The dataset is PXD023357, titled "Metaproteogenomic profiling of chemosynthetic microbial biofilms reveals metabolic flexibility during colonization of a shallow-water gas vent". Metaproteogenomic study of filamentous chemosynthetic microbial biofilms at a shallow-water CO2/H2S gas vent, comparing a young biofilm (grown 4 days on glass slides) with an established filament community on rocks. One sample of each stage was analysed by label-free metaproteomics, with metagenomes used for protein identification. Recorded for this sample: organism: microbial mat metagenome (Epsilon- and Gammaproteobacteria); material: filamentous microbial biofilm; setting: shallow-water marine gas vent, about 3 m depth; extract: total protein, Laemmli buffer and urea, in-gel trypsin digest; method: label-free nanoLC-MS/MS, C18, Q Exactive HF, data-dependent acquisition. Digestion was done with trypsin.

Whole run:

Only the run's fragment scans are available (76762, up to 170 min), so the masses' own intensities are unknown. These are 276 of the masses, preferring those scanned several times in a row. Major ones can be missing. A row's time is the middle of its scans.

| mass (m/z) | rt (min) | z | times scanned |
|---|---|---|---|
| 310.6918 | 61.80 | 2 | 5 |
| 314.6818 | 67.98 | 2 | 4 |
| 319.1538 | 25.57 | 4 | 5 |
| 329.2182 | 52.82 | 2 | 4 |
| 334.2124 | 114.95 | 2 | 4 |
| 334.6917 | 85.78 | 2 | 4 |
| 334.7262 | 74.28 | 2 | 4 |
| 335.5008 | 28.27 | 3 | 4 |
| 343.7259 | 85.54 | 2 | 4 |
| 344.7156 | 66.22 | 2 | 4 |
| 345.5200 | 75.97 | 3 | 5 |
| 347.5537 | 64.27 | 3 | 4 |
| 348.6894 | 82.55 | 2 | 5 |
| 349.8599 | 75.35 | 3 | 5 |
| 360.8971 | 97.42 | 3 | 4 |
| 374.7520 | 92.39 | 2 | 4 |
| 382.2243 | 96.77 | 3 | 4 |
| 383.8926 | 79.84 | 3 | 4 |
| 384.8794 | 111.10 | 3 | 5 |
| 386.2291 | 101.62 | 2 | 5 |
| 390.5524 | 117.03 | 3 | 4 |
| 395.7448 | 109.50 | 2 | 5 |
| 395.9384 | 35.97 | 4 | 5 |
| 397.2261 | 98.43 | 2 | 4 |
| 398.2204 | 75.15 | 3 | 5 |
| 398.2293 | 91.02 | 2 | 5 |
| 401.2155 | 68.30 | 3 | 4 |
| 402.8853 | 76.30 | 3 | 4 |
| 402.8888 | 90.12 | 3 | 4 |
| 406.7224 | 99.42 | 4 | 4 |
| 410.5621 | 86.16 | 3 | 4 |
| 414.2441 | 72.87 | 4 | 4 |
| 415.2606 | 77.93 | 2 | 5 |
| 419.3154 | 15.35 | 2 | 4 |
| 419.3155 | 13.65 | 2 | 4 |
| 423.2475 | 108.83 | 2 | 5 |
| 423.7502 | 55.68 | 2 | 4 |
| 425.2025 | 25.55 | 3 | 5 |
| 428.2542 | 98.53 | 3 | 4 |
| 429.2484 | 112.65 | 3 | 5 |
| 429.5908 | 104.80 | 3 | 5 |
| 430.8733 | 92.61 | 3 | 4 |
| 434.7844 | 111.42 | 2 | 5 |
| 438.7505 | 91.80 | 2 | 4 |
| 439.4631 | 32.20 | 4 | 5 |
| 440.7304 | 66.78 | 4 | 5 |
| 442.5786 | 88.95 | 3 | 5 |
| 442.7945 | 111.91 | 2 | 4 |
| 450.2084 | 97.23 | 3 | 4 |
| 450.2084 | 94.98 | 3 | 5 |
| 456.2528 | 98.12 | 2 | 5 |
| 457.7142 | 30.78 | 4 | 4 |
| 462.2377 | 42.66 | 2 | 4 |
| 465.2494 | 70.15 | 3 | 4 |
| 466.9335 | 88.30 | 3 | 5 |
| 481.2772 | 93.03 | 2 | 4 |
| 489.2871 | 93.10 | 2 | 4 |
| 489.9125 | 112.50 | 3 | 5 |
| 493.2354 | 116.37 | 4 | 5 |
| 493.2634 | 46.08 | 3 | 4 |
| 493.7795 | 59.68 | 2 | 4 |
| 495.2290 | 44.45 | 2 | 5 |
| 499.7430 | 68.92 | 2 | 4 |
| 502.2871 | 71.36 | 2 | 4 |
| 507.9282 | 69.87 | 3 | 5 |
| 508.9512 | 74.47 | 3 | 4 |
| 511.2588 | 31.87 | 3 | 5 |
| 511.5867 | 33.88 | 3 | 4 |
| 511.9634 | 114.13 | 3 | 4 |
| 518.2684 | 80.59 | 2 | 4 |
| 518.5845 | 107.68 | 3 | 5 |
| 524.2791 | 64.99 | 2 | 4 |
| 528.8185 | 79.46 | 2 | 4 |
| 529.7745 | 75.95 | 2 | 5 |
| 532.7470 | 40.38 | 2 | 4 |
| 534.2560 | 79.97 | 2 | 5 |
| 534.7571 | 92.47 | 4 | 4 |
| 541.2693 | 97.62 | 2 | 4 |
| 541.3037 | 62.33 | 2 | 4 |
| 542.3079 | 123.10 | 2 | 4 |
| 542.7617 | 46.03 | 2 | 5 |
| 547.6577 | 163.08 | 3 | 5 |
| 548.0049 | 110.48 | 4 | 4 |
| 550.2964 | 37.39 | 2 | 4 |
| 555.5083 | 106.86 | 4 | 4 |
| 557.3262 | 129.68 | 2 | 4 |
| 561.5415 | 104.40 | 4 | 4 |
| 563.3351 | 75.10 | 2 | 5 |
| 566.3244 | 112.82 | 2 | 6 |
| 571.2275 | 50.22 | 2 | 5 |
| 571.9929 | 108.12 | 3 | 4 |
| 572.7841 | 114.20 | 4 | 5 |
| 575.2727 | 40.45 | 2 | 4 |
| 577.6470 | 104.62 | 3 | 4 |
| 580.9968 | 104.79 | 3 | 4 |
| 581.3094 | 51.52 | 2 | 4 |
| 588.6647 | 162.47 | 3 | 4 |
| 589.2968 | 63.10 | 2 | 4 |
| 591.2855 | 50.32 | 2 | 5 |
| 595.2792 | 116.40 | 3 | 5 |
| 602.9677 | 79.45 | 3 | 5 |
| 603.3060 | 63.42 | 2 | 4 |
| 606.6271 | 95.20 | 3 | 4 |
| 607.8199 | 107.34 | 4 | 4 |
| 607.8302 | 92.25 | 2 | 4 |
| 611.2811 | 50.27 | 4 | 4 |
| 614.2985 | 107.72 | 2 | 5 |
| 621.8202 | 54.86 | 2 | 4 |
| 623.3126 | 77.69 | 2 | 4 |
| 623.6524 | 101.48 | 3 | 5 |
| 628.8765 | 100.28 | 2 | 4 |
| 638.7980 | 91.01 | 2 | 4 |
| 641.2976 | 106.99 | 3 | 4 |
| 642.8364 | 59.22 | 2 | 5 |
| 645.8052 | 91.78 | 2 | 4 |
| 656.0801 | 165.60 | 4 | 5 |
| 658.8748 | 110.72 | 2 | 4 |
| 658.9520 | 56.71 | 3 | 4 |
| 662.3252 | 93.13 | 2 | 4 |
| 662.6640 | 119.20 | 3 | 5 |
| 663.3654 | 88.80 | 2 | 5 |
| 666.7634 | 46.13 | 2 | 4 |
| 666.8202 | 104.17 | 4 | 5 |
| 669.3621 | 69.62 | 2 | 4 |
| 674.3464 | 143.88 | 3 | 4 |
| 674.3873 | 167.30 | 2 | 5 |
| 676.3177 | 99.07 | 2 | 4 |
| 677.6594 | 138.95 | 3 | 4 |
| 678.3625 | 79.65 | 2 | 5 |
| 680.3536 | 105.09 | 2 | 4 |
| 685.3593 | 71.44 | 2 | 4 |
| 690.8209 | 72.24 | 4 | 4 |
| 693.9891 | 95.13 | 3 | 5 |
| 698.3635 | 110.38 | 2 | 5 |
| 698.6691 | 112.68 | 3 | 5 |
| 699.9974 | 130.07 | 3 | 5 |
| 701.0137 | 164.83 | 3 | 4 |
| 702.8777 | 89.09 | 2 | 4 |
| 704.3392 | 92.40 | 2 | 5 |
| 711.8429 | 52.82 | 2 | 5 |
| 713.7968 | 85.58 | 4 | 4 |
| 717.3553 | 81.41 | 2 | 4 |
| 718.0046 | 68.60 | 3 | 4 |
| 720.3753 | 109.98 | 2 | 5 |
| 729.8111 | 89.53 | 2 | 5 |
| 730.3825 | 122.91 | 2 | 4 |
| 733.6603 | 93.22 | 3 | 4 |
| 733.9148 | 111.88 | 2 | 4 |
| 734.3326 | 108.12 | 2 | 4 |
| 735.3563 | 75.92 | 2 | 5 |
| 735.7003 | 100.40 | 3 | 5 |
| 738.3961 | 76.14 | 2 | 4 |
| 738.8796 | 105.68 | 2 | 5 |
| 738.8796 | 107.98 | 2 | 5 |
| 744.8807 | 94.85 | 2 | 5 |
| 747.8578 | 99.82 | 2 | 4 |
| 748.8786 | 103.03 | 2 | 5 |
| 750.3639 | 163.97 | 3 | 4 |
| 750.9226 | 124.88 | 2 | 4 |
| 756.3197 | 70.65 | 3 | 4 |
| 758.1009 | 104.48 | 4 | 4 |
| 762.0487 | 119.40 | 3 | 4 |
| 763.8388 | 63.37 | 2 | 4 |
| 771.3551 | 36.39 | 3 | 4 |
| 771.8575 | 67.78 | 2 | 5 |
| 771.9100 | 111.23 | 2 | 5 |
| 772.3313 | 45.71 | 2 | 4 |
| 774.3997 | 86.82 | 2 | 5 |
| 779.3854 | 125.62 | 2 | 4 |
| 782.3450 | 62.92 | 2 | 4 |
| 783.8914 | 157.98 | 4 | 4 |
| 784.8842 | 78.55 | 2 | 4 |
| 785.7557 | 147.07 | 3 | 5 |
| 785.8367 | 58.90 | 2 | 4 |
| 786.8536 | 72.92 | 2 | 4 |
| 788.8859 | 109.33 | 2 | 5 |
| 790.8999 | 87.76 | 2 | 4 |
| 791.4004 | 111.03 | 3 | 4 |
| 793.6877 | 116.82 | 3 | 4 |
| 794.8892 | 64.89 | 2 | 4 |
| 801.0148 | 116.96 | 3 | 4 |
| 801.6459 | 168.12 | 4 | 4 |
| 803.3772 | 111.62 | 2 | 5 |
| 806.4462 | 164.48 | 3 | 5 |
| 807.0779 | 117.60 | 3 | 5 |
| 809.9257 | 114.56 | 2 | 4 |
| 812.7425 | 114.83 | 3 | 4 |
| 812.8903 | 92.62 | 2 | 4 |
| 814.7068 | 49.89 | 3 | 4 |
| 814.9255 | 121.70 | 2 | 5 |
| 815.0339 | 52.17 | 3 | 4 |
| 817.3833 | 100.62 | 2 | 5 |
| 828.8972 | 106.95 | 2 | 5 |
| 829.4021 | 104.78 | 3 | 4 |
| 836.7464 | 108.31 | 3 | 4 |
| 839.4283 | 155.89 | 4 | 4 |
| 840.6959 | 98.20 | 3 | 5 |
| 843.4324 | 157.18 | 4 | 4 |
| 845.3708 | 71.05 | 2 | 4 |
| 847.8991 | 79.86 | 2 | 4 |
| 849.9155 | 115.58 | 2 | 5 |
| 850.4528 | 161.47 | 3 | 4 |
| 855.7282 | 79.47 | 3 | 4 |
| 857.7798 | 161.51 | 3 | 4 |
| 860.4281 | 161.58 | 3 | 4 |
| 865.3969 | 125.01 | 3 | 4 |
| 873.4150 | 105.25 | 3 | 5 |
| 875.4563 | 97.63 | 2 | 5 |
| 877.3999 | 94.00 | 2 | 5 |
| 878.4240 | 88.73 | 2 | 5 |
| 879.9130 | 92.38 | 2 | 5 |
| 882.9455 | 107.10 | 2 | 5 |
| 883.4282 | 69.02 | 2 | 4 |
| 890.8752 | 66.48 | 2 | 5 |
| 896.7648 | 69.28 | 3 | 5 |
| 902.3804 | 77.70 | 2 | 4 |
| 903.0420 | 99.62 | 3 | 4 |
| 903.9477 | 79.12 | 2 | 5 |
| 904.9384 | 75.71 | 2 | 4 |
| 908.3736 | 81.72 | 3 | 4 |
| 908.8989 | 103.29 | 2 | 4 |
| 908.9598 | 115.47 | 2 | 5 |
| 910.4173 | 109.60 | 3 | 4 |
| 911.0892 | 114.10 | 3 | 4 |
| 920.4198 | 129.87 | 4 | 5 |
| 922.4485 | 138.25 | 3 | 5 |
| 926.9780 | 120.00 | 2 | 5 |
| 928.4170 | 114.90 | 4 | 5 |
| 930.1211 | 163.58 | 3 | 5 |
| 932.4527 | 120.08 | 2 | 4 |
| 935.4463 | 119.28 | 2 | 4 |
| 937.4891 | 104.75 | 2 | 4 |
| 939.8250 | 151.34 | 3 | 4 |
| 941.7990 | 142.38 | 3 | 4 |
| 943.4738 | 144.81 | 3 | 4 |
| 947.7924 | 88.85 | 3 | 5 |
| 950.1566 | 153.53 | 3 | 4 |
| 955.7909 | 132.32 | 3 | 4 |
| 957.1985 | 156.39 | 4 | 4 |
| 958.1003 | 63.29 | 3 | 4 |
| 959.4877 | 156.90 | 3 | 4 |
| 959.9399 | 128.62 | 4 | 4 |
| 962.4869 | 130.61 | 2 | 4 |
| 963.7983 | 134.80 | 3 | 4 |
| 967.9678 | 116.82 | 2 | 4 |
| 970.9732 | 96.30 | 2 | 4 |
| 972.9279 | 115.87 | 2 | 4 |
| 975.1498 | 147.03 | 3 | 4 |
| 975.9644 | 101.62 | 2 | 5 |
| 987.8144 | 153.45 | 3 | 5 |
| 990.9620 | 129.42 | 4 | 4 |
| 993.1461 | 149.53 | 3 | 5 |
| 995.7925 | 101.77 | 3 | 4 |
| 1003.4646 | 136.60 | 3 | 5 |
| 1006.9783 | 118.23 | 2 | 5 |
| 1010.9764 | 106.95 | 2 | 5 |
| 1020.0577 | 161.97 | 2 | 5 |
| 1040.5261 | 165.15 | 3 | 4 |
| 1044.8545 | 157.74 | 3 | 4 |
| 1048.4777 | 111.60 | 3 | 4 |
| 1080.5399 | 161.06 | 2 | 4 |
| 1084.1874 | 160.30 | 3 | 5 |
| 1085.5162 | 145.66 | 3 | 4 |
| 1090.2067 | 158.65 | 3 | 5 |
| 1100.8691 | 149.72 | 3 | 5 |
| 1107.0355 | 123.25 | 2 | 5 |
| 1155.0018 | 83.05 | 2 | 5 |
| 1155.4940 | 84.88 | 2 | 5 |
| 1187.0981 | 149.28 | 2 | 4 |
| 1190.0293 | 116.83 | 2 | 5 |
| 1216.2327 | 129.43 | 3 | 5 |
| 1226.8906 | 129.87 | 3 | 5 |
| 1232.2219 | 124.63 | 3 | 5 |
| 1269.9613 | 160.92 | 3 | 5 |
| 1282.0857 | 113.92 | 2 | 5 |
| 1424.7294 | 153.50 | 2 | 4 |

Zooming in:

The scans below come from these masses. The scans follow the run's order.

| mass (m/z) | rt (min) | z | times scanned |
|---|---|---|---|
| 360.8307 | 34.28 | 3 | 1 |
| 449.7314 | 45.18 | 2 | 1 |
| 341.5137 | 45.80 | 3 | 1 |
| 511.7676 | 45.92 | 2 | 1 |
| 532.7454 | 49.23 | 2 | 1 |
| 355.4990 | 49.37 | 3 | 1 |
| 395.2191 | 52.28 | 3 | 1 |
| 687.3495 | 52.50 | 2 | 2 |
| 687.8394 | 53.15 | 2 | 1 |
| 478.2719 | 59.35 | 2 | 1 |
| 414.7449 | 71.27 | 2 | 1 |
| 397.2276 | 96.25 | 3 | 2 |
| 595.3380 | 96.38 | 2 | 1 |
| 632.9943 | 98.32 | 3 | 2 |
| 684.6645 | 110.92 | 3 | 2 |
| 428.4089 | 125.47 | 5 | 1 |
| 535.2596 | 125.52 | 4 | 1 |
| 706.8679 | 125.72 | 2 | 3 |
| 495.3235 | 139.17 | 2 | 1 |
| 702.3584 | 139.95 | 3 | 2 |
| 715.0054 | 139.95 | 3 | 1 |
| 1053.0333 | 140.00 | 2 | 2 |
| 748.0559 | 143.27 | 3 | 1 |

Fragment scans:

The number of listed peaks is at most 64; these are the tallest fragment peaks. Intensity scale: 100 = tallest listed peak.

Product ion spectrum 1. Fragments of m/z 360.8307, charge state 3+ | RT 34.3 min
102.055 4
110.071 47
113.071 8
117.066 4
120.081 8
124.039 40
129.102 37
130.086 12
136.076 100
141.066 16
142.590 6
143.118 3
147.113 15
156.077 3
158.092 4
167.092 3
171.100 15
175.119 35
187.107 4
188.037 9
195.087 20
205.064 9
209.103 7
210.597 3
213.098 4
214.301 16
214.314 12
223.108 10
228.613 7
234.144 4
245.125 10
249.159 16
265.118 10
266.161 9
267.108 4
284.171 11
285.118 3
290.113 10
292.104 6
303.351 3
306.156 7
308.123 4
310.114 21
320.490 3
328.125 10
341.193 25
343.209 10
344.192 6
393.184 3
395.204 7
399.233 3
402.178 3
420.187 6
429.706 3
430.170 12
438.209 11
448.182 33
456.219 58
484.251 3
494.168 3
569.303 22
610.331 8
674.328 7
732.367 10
Peak assignments:
110.071,immonium H
129.102,y_1-H2O
130.086,y_1-NH3
136.076,immonium Y
141.066,b_2-CH4SO
142.590,y_2(2+)
147.113,y_1
167.092,int GH-CO
171.100,y_3(2+)
195.087,int GH
205.064,b_2
228.613,y_4(2+)
266.161,y_2-H2O
284.171,y_2
285.118,b_4-CH4SO
290.113,int GSY-H2O
308.123,int GSY
310.114,int DGH
341.193,y_3
429.706,y_8-H2O(2+)
438.209,y_4-H2O
448.182,b_5-CH4SO
456.219,y_4
494.168,b_5-H2O
569.303,y_5
732.367,y_6
Proposed peptides:
#1 GM[Oxidation]GSYIDGHK, probability 0.99

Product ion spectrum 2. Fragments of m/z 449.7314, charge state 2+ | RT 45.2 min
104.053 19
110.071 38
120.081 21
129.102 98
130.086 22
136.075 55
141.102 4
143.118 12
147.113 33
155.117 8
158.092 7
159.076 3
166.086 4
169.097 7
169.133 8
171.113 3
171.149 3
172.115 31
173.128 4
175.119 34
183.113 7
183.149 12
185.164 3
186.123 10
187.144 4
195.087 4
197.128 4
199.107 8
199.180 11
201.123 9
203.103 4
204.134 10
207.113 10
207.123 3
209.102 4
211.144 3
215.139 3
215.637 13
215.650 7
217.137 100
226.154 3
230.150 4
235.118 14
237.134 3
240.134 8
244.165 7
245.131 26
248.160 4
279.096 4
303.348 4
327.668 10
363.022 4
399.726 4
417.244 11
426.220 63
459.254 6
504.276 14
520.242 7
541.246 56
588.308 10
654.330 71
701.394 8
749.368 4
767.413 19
Peak assignments:
104.053,immonium M
110.071,immonium H
158.092,y_1-NH3
175.119,y_1
195.087,int GH
217.137,a_2
245.131,b_2
327.668,y_6(2+)
426.220,y_4
541.246,y_5
654.330,y_6
767.413,y_7
Proposed peptides:
#1 MLIDGHGR, probability 0.98

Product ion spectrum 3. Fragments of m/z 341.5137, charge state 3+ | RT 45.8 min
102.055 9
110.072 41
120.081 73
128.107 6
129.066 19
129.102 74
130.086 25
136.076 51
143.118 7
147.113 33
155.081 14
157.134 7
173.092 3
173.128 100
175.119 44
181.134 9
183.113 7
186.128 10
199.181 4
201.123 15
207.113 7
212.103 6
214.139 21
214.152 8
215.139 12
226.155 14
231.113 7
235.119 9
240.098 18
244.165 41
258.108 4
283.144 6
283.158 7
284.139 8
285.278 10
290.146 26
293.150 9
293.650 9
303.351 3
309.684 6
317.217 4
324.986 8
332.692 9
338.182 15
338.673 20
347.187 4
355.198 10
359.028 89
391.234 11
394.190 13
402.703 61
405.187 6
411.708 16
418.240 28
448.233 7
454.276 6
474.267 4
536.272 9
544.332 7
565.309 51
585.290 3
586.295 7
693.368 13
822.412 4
Peak assignments:
102.055,immonium E
120.081,immonium F
173.128,a_2
175.119,y_1
183.113,b_2-H2O
201.123,b_2
240.098,int EQ-H2O
258.108,int EQ
283.158,y_4(2+)
290.146,y_2
338.182,y_5-H2O(2+)
338.673,y_5-NH3(2+)
347.187,y_5(2+)
402.703,y_6-H2O(2+)
411.708,y_6(2+)
418.240,y_3
565.309,y_4
693.368,y_5
822.412,y_6
Proposed peptides:
#1 SLEQFKDR, probability 0.99

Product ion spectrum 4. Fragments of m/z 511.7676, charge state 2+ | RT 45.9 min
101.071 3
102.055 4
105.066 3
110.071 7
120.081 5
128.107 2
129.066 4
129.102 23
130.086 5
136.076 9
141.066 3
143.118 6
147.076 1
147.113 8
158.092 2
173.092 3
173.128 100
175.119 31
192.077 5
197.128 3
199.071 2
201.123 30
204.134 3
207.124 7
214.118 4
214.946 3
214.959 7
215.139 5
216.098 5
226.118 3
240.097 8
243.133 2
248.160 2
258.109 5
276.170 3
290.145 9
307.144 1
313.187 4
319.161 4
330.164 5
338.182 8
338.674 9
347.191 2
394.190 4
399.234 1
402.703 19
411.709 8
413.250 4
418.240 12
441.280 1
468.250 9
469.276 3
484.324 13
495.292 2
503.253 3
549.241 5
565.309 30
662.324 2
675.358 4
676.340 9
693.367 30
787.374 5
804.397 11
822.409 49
Same neutral mass as scan 3, at another charge and at about the same time. Recurring here: that scan's y_1, y_2, y_3, y_4, y_5, y_5(2+), y_6 and y_6(2+).
Peak assignments:
101.071,immonium Q
102.055,immonium E
120.081,immonium F
158.092,y_1-NH3
173.128,a_2
175.119,y_1
201.123,b_2
215.139,int LE-CO
240.097,int EQ-H2O
243.133,int LE
258.109,int EQ
276.170,int FK
290.145,y_2
330.164,b_3
338.182,y_5-H2O(2+)
338.674,y_5-NH3(2+)
347.191,y_5(2+)
402.703,y_6-H2O(2+)
411.709,y_6(2+)
418.240,y_3
468.250,y_7(2+)
503.253,parent-NH3(2+)
565.309,y_4
675.358,y_5-H2O
676.340,y_5-NH3
693.367,y_5
804.397,y_6-H2O
822.409,y_6
Proposed peptides:
#1 SLEQFKDR, probability 0.99

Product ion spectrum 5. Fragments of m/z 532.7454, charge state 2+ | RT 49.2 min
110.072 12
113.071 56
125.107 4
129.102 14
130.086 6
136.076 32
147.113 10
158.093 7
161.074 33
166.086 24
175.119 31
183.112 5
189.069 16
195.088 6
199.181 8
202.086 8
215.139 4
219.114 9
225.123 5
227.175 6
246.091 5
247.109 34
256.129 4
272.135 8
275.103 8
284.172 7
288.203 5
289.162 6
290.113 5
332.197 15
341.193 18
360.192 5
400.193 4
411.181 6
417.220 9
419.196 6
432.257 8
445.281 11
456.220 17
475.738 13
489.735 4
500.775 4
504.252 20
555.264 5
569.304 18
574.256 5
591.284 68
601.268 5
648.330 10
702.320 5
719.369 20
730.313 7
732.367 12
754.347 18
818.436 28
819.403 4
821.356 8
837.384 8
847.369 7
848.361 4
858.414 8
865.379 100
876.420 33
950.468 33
Relative to scan 1, this peptide measures about 15.99 Da lighter. Recurring here: that scan's y_1, y_2, y_3, y_4, y_5 and y_6. Moved by the same mass: that scan's b_2 to 189.069.
Peak assignments:
110.072,immonium H
129.102,y_1-H2O
130.086,y_1-NH3
136.076,immonium Y
147.113,y_1
161.074,a_2
189.069,b_2
246.091,b_3
284.172,y_2
341.193,y_3
456.220,y_4
569.304,y_5
732.367,y_6
819.403,y_7
858.414,y_8-H2O
876.420,y_8
Proposed peptides:
#1 GMGSYIDGHK, probability 0.99

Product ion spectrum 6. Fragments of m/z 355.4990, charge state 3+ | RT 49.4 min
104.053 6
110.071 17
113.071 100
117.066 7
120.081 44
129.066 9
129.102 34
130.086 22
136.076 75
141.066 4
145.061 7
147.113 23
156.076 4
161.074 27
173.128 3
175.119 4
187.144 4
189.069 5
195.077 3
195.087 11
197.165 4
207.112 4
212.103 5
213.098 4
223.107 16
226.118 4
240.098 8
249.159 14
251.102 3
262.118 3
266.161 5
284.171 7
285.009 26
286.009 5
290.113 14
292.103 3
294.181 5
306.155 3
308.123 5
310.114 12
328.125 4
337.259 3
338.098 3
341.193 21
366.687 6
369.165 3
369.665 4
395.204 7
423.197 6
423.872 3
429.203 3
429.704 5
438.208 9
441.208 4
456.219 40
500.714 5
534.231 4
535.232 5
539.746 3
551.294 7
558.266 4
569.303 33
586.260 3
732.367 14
Same neutral mass as scan 5, at another charge and at about the same time. The peaks in common include scan 5's b_2, y_1, y_2, y_3, y_4, y_5 and y_6.
Peak assignments:
104.053,immonium M
110.071,immonium H
117.066,int GS-CO
129.102,y_1-H2O
130.086,y_1-NH3
136.076,immonium Y
145.061,int GS
147.113,y_1
161.074,a_2
189.069,b_2
195.087,int GH
223.107,int SY-CO
251.102,int SY
266.161,y_2-H2O
284.171,y_2
290.113,int GSY-H2O
308.123,int GSY
310.114,int DGH
341.193,y_3
366.687,y_6(2+)
423.197,int IDGH
429.704,y_8-H2O(2+)
438.208,y_4-H2O
456.219,y_4
551.294,y_5-H2O
569.303,y_5
732.367,y_6
Proposed peptides:
#1 GMGSYIDGHK, probability 0.99

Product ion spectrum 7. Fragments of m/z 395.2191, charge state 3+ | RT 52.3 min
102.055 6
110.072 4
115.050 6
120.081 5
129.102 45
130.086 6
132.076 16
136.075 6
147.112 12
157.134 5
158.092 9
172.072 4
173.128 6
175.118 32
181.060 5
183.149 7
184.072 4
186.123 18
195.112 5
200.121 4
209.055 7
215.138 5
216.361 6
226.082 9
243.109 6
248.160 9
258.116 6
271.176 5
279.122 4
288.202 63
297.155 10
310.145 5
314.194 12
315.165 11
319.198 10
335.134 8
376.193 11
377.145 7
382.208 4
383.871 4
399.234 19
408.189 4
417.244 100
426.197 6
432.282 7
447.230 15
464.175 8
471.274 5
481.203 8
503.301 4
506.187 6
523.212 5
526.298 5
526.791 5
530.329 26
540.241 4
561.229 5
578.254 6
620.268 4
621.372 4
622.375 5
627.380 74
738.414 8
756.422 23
Peak assignments:
102.055,immonium E
158.092,y_1-NH3
175.118,y_1
186.123,int GK
200.121,y_3-H2O(2+)
226.082,b_2-NH3
243.109,b_2
271.176,y_2-NH3
288.202,y_2
297.155,int GKE-H2O
314.194,y_5(2+)
315.165,int GKE
399.234,y_3-H2O
417.244,y_3
471.274,y_8(2+)
526.298,y_9-H2O(2+)
526.791,y_9-NH3(2+)
530.329,y_4
540.241,b_5-NH3
627.380,y_5
738.414,y_6-H2O
756.422,y_6
Proposed peptides:
#1 NQGKEPLELR, probability 0.99

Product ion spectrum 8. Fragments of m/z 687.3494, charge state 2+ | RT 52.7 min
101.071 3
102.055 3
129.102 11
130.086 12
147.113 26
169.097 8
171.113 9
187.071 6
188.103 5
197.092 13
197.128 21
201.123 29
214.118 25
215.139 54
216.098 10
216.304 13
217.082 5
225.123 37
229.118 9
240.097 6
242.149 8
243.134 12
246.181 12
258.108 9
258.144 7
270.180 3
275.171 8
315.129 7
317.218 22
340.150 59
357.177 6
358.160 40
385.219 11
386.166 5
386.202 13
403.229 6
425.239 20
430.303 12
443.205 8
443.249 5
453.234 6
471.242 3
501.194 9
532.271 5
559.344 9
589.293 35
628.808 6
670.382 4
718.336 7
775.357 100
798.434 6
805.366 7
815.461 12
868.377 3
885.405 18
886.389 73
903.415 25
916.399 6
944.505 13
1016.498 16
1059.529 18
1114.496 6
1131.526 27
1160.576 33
Peak assignments:
101.071,immonium Q
102.055,immonium E
129.102,y_1-H2O
130.086,y_1-NH3
147.113,y_1
197.092,b_2-NH3
214.118,b_2
246.181,y_2
317.218,y_3
386.166,int EQQ
430.303,y_4
501.194,int DEQQ
559.344,y_5
628.808,y_11-H2O(2+)
670.382,y_6-NH3
798.434,y_7-NH3
815.461,y_7
944.505,y_8
1059.529,y_9
1160.576,y_10
Proposed peptides:
#1 VNTDEQQEIAVK, probability 0.99

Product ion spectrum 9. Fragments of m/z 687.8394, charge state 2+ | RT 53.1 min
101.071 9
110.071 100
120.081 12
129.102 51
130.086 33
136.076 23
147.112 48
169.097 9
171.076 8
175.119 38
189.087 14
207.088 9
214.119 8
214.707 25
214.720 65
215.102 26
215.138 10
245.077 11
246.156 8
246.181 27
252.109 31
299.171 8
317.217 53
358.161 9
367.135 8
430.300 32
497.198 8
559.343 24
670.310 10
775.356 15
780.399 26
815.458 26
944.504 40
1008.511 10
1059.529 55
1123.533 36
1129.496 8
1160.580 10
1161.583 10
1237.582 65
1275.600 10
Compared with scan 8, this peptide measures about 0.98 Da heavier. The peaks in common include scan 8's y_2, y_3, y_4, y_5, y_7, y_8, y_9 and y_10. Moved by the same mass: that scan's b_2 to 215.102.
Peak assignments:
101.071,immonium Q
129.102,y_1-H2O
130.086,y_1-NH3
147.112,y_1
215.102,b_2
246.181,y_2
317.217,y_3
430.300,y_4
559.343,y_5
815.458,y_7
944.504,y_8
1059.529,y_9
1129.496,b_10
1160.580,y_10
1161.583,y_10+i
1275.600,y_11
Proposed peptides:
#1 VN[Deamidated]TDEQQEIAVK, probability 0.99

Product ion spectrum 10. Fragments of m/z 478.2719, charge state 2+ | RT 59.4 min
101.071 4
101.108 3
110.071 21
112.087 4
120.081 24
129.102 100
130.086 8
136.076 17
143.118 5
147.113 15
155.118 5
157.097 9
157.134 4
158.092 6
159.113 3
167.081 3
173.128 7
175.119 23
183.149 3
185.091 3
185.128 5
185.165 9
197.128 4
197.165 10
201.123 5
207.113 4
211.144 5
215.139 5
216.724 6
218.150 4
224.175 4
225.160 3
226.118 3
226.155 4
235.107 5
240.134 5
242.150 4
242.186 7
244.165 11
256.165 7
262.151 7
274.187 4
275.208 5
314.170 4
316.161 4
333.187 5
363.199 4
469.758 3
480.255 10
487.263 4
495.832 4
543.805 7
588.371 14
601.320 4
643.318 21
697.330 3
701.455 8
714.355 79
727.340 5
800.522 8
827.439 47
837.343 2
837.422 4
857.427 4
Peak assignments:
101.108,a_1
112.087,immonium R-NH3
120.081,immonium F
136.076,immonium Y
157.134,int LA-CO
158.092,y_1-NH3
175.119,y_1
185.128,int LA
207.113,int AY-CO
224.175,b_2-H2O
225.160,b_2-NH3
235.107,int AY
242.186,b_2
316.161,y_3-NH3
333.187,y_3
469.758,parent-NH3(2+)
480.255,y_4
643.318,y_5
697.330,y_6-NH3
714.355,y_6
827.439,y_7
Proposed peptides:
#1 KLAYFTGR, probability 0.99

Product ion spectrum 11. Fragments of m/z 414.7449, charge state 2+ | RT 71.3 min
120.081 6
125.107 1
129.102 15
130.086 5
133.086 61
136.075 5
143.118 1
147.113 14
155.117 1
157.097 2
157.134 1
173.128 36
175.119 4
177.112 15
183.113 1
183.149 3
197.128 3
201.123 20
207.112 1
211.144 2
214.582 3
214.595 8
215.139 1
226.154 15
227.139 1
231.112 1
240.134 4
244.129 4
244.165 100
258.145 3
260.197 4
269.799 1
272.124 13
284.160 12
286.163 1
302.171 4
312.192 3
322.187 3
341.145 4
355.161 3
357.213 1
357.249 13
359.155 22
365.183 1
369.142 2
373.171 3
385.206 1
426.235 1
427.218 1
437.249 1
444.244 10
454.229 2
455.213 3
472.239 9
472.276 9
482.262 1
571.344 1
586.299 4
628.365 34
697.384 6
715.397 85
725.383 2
Peak assignments:
129.102,y_1-H2O
130.086,y_1-NH3
147.113,y_1
157.097,int GV
173.128,a_2
183.113,b_2-H2O
183.149,int LP-CO
201.123,b_2
211.144,int LP
226.154,y_2-H2O
227.139,y_2-NH3
240.134,b_3-H2O
244.129,int SGV
244.165,y_2
258.145,b_3
272.124,int GVD
357.213,b_4
357.249,y_3
359.155,int SGVD
385.206,int GVDL
444.244,a_5
454.229,b_5-H2O
472.239,b_5
472.276,y_4
571.344,y_5
628.365,y_6
697.384,y_7-H2O
715.397,y_7
Proposed peptides:
#1 ISGVDLPK, probability 0.99

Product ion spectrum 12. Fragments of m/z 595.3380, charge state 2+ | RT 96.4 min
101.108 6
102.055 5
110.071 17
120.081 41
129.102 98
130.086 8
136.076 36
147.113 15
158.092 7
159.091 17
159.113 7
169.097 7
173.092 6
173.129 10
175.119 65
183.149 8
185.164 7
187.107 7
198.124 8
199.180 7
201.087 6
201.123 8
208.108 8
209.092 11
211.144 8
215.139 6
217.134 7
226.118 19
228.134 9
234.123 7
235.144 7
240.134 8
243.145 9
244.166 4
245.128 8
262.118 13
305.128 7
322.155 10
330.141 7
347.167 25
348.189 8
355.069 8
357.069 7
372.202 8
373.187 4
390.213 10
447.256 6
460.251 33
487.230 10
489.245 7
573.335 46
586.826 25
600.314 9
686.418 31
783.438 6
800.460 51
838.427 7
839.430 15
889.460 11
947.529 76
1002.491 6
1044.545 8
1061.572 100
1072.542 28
Peak assignments:
101.108,a_1
120.081,immonium F
158.092,y_1-NH3
175.119,y_1
226.118,b_2-NH3
228.134,int NL
234.123,int NF-CO
243.145,b_2
262.118,int NF
330.141,y_3-NH3
347.167,y_3
372.202,b_3-H2O
373.187,b_3-NH3
390.213,b_3
460.251,y_4
487.230,b_4-NH3
489.245,int NFNL
573.335,y_5
586.826,parent-NH3(2+)
600.314,b_5-NH3
686.418,y_6
783.438,y_7-NH3
800.460,y_7
947.529,y_8
1044.545,y_9-NH3
1061.572,y_9
Proposed peptides:
#1 KNFNLLIGDR, probability 0.99

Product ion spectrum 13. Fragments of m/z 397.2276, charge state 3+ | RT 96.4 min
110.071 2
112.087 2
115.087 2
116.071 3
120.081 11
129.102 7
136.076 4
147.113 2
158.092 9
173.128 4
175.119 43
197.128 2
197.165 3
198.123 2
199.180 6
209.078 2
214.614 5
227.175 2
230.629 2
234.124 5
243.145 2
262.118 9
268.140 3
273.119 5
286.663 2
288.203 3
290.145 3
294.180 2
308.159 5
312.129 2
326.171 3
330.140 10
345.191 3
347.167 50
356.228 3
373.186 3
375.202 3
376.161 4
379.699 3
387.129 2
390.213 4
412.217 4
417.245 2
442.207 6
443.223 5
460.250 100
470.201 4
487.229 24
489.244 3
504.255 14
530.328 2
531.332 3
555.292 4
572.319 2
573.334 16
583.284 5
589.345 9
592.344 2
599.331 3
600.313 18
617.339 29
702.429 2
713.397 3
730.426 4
Same neutral mass as scan 12, at another charge and at about the same time. Recurring here: scan 12's b_2, b_3, y_1, y_3, y_4 and y_5.
Peak assignments:
112.087,immonium R-NH3
120.081,immonium F
158.092,y_1-NH3
175.119,y_1
199.180,int LL-CO
227.175,int LL
230.629,y_4(2+)
234.124,int NF-CO
243.145,b_2
262.118,int NF
273.119,y_2-NH3
290.145,y_2
330.140,y_3-NH3
347.167,y_3
373.186,b_3-NH3
375.202,int FNL
376.161,int NFN
390.213,b_3
443.223,y_4-NH3
460.250,y_4
487.229,b_4-NH3
489.244,int NFNL
504.255,b_4
573.334,y_5
589.345,a_5
599.331,b_5-H2O
600.313,b_5-NH3
617.339,b_5
702.429,a_6
713.397,b_6-NH3
730.426,b_6
Proposed peptides:
#1 KNFNLLIGDR, probability 0.99

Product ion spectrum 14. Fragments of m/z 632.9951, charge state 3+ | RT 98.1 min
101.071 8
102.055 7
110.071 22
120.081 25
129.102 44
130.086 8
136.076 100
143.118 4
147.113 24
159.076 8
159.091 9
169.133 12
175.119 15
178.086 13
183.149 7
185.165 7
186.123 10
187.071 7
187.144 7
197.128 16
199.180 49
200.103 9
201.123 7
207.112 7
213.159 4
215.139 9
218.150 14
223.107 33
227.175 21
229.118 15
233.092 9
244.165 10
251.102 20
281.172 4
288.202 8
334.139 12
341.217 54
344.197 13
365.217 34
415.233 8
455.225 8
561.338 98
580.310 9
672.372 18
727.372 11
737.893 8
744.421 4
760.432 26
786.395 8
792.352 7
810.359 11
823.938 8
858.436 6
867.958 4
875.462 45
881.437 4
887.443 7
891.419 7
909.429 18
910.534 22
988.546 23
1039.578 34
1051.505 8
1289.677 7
Peak assignments:
101.071,immonium Q
120.081,immonium F
129.102,y_1-H2O
130.086,y_1-NH3
136.076,immonium Y
147.113,y_1
159.076,int DA-CO
169.133,int PV-CO
185.165,int VL-CO
186.123,int GK
187.071,int DA
197.128,int PV
200.103,int AQ
201.123,y_2-NH3
213.159,int VL
218.150,y_2
223.107,a_2
229.118,int LD
233.092,b_2-H2O
251.102,b_2
281.172,y_5(2+)
334.139,b_3-H2O
344.197,int PVF
365.217,y_3
415.233,int PVFA
561.338,y_5
672.372,y_6-NH3
737.893,y_14(2+)
760.432,y_7
792.352,b_8-H2O
810.359,b_8
823.938,y_16(2+)
858.436,y_8-NH3
875.462,y_8
881.437,a_9
891.419,b_9-H2O
909.429,b_9
988.546,y_9
1289.677,y_12
Proposed peptides:
#1 YSTAGKDSVLDAQPVFAK, probability 0.99

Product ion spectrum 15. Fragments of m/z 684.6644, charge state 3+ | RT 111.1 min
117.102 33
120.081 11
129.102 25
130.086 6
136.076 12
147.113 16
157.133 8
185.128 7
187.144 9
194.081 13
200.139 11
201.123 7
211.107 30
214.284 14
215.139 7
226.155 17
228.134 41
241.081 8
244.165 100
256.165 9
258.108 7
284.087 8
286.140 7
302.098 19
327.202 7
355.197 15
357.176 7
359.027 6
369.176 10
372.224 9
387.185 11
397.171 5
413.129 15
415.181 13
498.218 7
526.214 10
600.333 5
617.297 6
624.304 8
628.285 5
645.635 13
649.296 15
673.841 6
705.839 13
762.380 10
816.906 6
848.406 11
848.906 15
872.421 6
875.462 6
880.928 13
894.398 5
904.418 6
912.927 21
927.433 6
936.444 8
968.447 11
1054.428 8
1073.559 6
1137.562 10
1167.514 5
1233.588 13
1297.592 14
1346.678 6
Peak assignments:
120.081,immonium F
129.102,y_1-H2O
130.086,y_1-NH3
147.113,y_1
200.139,a_2
211.107,b_2-NH3
226.155,y_2-H2O
228.134,b_2
244.165,y_2
258.108,int QE
284.087,int EGD-H2O
286.140,int GDI
302.098,int EGD
355.197,y_3-H2O
357.176,b_3
397.171,b_4-NH3
415.181,int EGDI
600.333,y_5
617.297,y_10-CH4SO(2+)
649.296,y_10(2+)
673.841,y_11-CH4SO(2+)
705.839,y_11(2+)
762.380,y_12(2+)
848.406,y_14(2+)
848.906,y_14(2+)+i
875.462,y_7
880.928,y_15-CH4SO(2+)
904.418,y_15-NH3(2+)
912.927,y_15(2+)
968.447,y_16-NH3(2+)
1073.559,y_9-CH4SO
1137.562,y_9
1233.588,y_10-CH4SO
1297.592,y_10
1346.678,y_11-CH4SO
Proposed peptides:
#1 VQEGDIIC[Carbamidomethyl]FDKM[Oxidation]NLEPK, probability 0.99

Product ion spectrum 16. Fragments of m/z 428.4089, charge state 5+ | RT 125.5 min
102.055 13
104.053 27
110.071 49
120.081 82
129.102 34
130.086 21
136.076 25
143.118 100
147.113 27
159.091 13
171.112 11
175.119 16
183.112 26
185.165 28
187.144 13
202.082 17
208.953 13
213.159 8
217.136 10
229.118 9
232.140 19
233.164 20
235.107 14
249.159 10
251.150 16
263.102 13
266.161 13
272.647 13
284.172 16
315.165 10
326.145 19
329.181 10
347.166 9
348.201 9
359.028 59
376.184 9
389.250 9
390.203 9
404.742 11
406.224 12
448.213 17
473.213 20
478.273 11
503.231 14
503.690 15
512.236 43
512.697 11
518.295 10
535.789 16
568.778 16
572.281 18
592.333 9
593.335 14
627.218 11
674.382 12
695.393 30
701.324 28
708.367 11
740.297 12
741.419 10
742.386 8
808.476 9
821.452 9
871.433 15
Peak assignments: no assignments
Proposed peptides: no reliable match

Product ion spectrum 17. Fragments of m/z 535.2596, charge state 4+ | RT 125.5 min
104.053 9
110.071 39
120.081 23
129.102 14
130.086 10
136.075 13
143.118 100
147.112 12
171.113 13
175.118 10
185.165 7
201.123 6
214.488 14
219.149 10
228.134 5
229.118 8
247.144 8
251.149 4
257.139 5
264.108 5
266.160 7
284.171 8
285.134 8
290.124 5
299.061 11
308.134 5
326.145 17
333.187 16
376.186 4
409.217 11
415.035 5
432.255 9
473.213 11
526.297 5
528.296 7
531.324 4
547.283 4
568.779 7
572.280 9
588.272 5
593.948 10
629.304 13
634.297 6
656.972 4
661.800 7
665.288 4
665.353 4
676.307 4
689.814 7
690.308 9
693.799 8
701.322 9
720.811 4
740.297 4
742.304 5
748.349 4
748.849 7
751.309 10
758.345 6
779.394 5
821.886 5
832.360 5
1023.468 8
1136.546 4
Peak assignments: no assignments
Proposed peptides: unknown

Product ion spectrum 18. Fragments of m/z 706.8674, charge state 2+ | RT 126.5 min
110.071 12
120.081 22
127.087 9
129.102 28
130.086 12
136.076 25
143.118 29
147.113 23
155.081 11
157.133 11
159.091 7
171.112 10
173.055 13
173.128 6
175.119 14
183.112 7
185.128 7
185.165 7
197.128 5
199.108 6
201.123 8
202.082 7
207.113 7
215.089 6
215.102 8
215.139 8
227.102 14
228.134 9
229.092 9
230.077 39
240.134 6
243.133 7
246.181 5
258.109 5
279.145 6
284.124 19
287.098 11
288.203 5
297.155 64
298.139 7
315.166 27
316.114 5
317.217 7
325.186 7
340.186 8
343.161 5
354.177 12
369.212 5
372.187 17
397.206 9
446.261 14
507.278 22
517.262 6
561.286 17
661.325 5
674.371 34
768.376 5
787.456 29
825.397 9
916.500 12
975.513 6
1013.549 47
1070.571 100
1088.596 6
Peak assignments:
127.087,int GP-CO
129.102,y_1-H2O
130.086,y_1-NH3
143.118,int GI-CO
147.113,y_1
155.081,int GP
171.112,int GI
173.055,b_2
199.108,int PE-CO
202.082,a_3
215.139,int EI-CO
227.102,int PE
228.134,int GIG
230.077,b_3
243.133,int EI
246.181,y_2
284.124,int GPE
315.166,a_4
316.114,int DEA
317.217,y_3
325.186,int GIGP
340.186,int PEI
343.161,b_4
397.206,int IGPE
446.261,y_4
507.278,y_9(2+)
561.286,y_5
674.371,y_6
787.456,y_7
916.500,y_8
1013.549,y_9
1070.571,y_10
Proposed peptides:
#1 GDGIGPEIIDEAVK, probability 0.99

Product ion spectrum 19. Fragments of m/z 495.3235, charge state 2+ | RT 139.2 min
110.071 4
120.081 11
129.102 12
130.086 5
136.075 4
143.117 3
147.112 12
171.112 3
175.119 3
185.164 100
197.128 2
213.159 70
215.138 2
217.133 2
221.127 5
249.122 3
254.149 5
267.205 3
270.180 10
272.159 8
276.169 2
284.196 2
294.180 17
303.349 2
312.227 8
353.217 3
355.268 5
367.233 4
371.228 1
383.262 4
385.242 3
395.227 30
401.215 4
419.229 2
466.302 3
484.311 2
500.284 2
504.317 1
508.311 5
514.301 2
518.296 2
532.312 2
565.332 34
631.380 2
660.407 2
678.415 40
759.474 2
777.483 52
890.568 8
Peak assignments:
120.081,immonium F
129.102,y_1-H2O
130.086,y_1-NH3
143.117,int LG-CO
147.112,y_1
171.112,int LG
185.164,a_2
197.128,int IT-H2O
213.159,b_2
215.138,int IT
221.127,int TF-CO
249.122,int TF
254.149,int GIT-H2O
270.180,int VLG
272.159,int GIT
276.169,y_2-H2O
284.196,int LGI
294.180,y_2
312.227,b_3
383.262,int LVLG
385.242,int LGIT
395.227,y_3
419.229,int GITF
508.311,y_4
565.332,y_5
660.407,y_6-H2O
678.415,y_6
759.474,y_7-H2O
777.483,y_7
890.568,y_8
Proposed peptides:
#1 VLVLGITFK, probability 0.99

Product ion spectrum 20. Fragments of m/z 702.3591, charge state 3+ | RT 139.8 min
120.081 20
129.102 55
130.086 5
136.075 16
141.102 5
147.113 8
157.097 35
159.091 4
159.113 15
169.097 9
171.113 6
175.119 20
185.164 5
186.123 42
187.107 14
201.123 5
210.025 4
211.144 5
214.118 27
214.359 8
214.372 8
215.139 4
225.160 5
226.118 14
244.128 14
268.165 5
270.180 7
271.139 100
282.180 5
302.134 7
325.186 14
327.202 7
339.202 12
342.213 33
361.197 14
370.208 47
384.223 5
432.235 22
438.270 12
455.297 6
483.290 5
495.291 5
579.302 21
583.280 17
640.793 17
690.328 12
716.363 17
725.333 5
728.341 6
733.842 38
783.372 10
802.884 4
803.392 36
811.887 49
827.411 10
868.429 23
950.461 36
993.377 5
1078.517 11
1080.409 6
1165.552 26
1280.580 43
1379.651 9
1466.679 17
Peak assignments:
120.081,immonium F
129.102,a_2
157.097,b_2
159.091,immonium W
159.113,int VS-CO
169.097,int VS-H2O
171.113,int IG
175.119,y_1
186.123,int VN-CO
187.107,int VS
214.118,int VN
226.118,int GVS-H2O
244.128,int GVS
270.180,int VIG
271.139,b_3
302.134,int SVD
327.202,int NVI
342.213,a_4
361.197,y_2
370.208,b_4
384.223,int NVIG
432.235,y_3
455.297,a_5
483.290,b_5
579.302,y_4
583.280,y_9(2+)
640.793,y_10(2+)
690.328,y_11(2+)
716.363,y_5
725.333,y_12-NH3(2+)
733.842,y_12(2+)
783.372,y_13(2+)
802.884,y_14-H2O(2+)
803.392,y_6
811.887,y_14(2+)
868.429,y_15(2+)
950.461,y_7
1078.517,y_8
1165.552,y_9
1280.580,y_10
1379.651,y_11
1466.679,y_12
Proposed peptides:
#1 GVNVIGVSVDSQFSHFAWR, probability 0.99

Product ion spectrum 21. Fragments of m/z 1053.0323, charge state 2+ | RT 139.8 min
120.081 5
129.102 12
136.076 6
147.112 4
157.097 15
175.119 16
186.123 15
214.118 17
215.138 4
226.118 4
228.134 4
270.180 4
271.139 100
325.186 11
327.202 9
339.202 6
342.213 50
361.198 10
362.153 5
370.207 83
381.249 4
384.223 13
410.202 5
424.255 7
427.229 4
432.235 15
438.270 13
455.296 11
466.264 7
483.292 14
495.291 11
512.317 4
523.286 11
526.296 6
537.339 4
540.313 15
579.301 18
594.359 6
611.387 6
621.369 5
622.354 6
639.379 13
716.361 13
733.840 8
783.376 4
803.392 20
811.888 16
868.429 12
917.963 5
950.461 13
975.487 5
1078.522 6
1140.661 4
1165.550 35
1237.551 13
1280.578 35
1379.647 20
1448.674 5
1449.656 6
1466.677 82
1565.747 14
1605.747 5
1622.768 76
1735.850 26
The same neutral mass as scan 20, in a different charge state and at about the same time. Recurring here: scan 20's y_9, y_10, y_11, y_12, y_12(2+), y_13(2+), y_14(2+) and y_15(2+).
Peak assignments:
120.081,immonium F
129.102,a_2
157.097,b_2
175.119,y_1
186.123,int VN-CO
214.118,int VN
270.180,int VIG
271.139,b_3
327.202,int NVI
342.213,a_4
361.198,y_2
370.207,b_4
384.223,int NVIG
432.235,y_3
455.296,a_5
466.264,b_5-NH3
483.292,b_5
512.317,a_6
523.286,b_6-NH3
540.313,b_6
579.301,y_4
611.387,a_7
621.369,b_7-H2O
622.354,b_7-NH3
639.379,b_7
716.361,y_5
733.840,y_12(2+)
783.376,y_13(2+)
803.392,y_6
811.888,y_14(2+)
868.429,y_15(2+)
917.963,y_16(2+)
950.461,y_7
1078.522,y_8
1165.550,y_9
1280.578,y_10
1379.647,y_11
1448.674,y_12-H2O
1449.656,y_12-NH3
1466.677,y_12
1565.747,y_13
1605.747,y_14-NH3
1622.768,y_14
1735.850,y_15
Proposed peptides:
#1 GVNVIGVSVDSQFSHFAWR, probability 0.99

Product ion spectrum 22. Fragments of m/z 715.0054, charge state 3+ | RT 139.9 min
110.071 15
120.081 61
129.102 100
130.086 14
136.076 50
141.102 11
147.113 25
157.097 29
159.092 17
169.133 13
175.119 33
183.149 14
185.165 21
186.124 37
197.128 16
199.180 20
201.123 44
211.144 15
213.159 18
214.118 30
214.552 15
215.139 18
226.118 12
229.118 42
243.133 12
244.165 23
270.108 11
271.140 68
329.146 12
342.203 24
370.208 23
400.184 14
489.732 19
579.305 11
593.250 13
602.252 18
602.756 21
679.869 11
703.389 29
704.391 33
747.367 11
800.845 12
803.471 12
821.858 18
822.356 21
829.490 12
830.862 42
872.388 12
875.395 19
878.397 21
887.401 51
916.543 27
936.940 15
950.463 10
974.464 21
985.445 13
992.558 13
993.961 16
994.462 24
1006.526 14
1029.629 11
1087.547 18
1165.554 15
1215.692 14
Peak assignments:
110.071,immonium H
120.081,immonium F
129.102,a_2
157.097,b_2
159.092,immonium W
175.119,y_1
271.140,b_3
370.208,b_4
579.305,y_4
821.858,y_14-H2O(2+)
822.356,y_14-NH3(2+)
830.862,y_14(2+)
878.397,y_15-H2O(2+)
887.401,y_15(2+)
936.940,y_16(2+)
950.463,y_7
985.445,y_17-NH3(2+)
993.961,y_17(2+)
994.462,y_17(2+)+i
1165.554,y_9
Proposed peptides:
#1 GVNVIGVSVDSQFSHFAWR, carrying a calcium ion in place of two protons (+37.947 Da) at an undetermined site, probability 0.40
#2 none of these, probability 0.60

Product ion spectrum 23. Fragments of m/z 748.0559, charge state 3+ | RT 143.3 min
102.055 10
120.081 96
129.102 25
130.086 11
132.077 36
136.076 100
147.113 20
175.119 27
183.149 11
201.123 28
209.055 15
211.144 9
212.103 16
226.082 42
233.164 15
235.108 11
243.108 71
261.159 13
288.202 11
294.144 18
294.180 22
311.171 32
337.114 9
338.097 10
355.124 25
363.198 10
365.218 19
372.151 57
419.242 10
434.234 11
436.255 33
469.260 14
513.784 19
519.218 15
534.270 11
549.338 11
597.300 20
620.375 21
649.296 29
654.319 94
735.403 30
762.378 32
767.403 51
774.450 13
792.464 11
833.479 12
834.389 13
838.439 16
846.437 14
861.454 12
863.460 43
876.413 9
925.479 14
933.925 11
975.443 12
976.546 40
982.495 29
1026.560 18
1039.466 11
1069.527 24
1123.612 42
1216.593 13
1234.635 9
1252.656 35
Peak assignments: no assignments
Proposed peptides: unidentified

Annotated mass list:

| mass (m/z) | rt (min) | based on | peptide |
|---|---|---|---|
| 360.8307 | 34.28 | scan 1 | GM[Oxidation]GSYIDGHK |
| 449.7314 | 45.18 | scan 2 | MLIDGHGR |
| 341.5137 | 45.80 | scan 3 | SLEQFKDR |
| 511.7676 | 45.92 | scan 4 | SLEQFKDR |
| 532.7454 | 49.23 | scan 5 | GMGSYIDGHK |
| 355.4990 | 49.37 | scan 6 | GMGSYIDGHK |
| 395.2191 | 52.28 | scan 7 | NQGKEPLELR |
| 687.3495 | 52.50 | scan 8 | VNTDEQQEIAVK |
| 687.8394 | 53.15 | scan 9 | VN[Deamidated]TDEQQEIAVK |
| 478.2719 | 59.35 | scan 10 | KLAYFTGR |
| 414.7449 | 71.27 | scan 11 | ISGVDLPK |
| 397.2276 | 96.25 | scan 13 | KNFNLLIGDR |
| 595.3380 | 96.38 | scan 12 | KNFNLLIGDR |
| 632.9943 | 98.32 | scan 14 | YSTAGKDSVLDAQPVFAK |
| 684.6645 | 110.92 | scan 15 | VQEGDIIC[Carbamidomethyl]FDKM[Oxidation]NLEPK |
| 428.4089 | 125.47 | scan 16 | not assigned |
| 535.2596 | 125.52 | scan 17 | not assigned |
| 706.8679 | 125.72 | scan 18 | GDGIGPEIIDEAVK |
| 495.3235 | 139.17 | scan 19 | VLVLGITFK |
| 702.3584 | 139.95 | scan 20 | GVNVIGVSVDSQFSHFAWR |
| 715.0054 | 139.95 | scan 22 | GVNVIGVSVDSQFSHFAWR, carrying a calcium ion in place of two protons (+37.947 Da) at an undetermined site (only a guess) |
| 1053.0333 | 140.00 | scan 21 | GVNVIGVSVDSQFSHFAWR |
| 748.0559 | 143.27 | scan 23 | not assigned |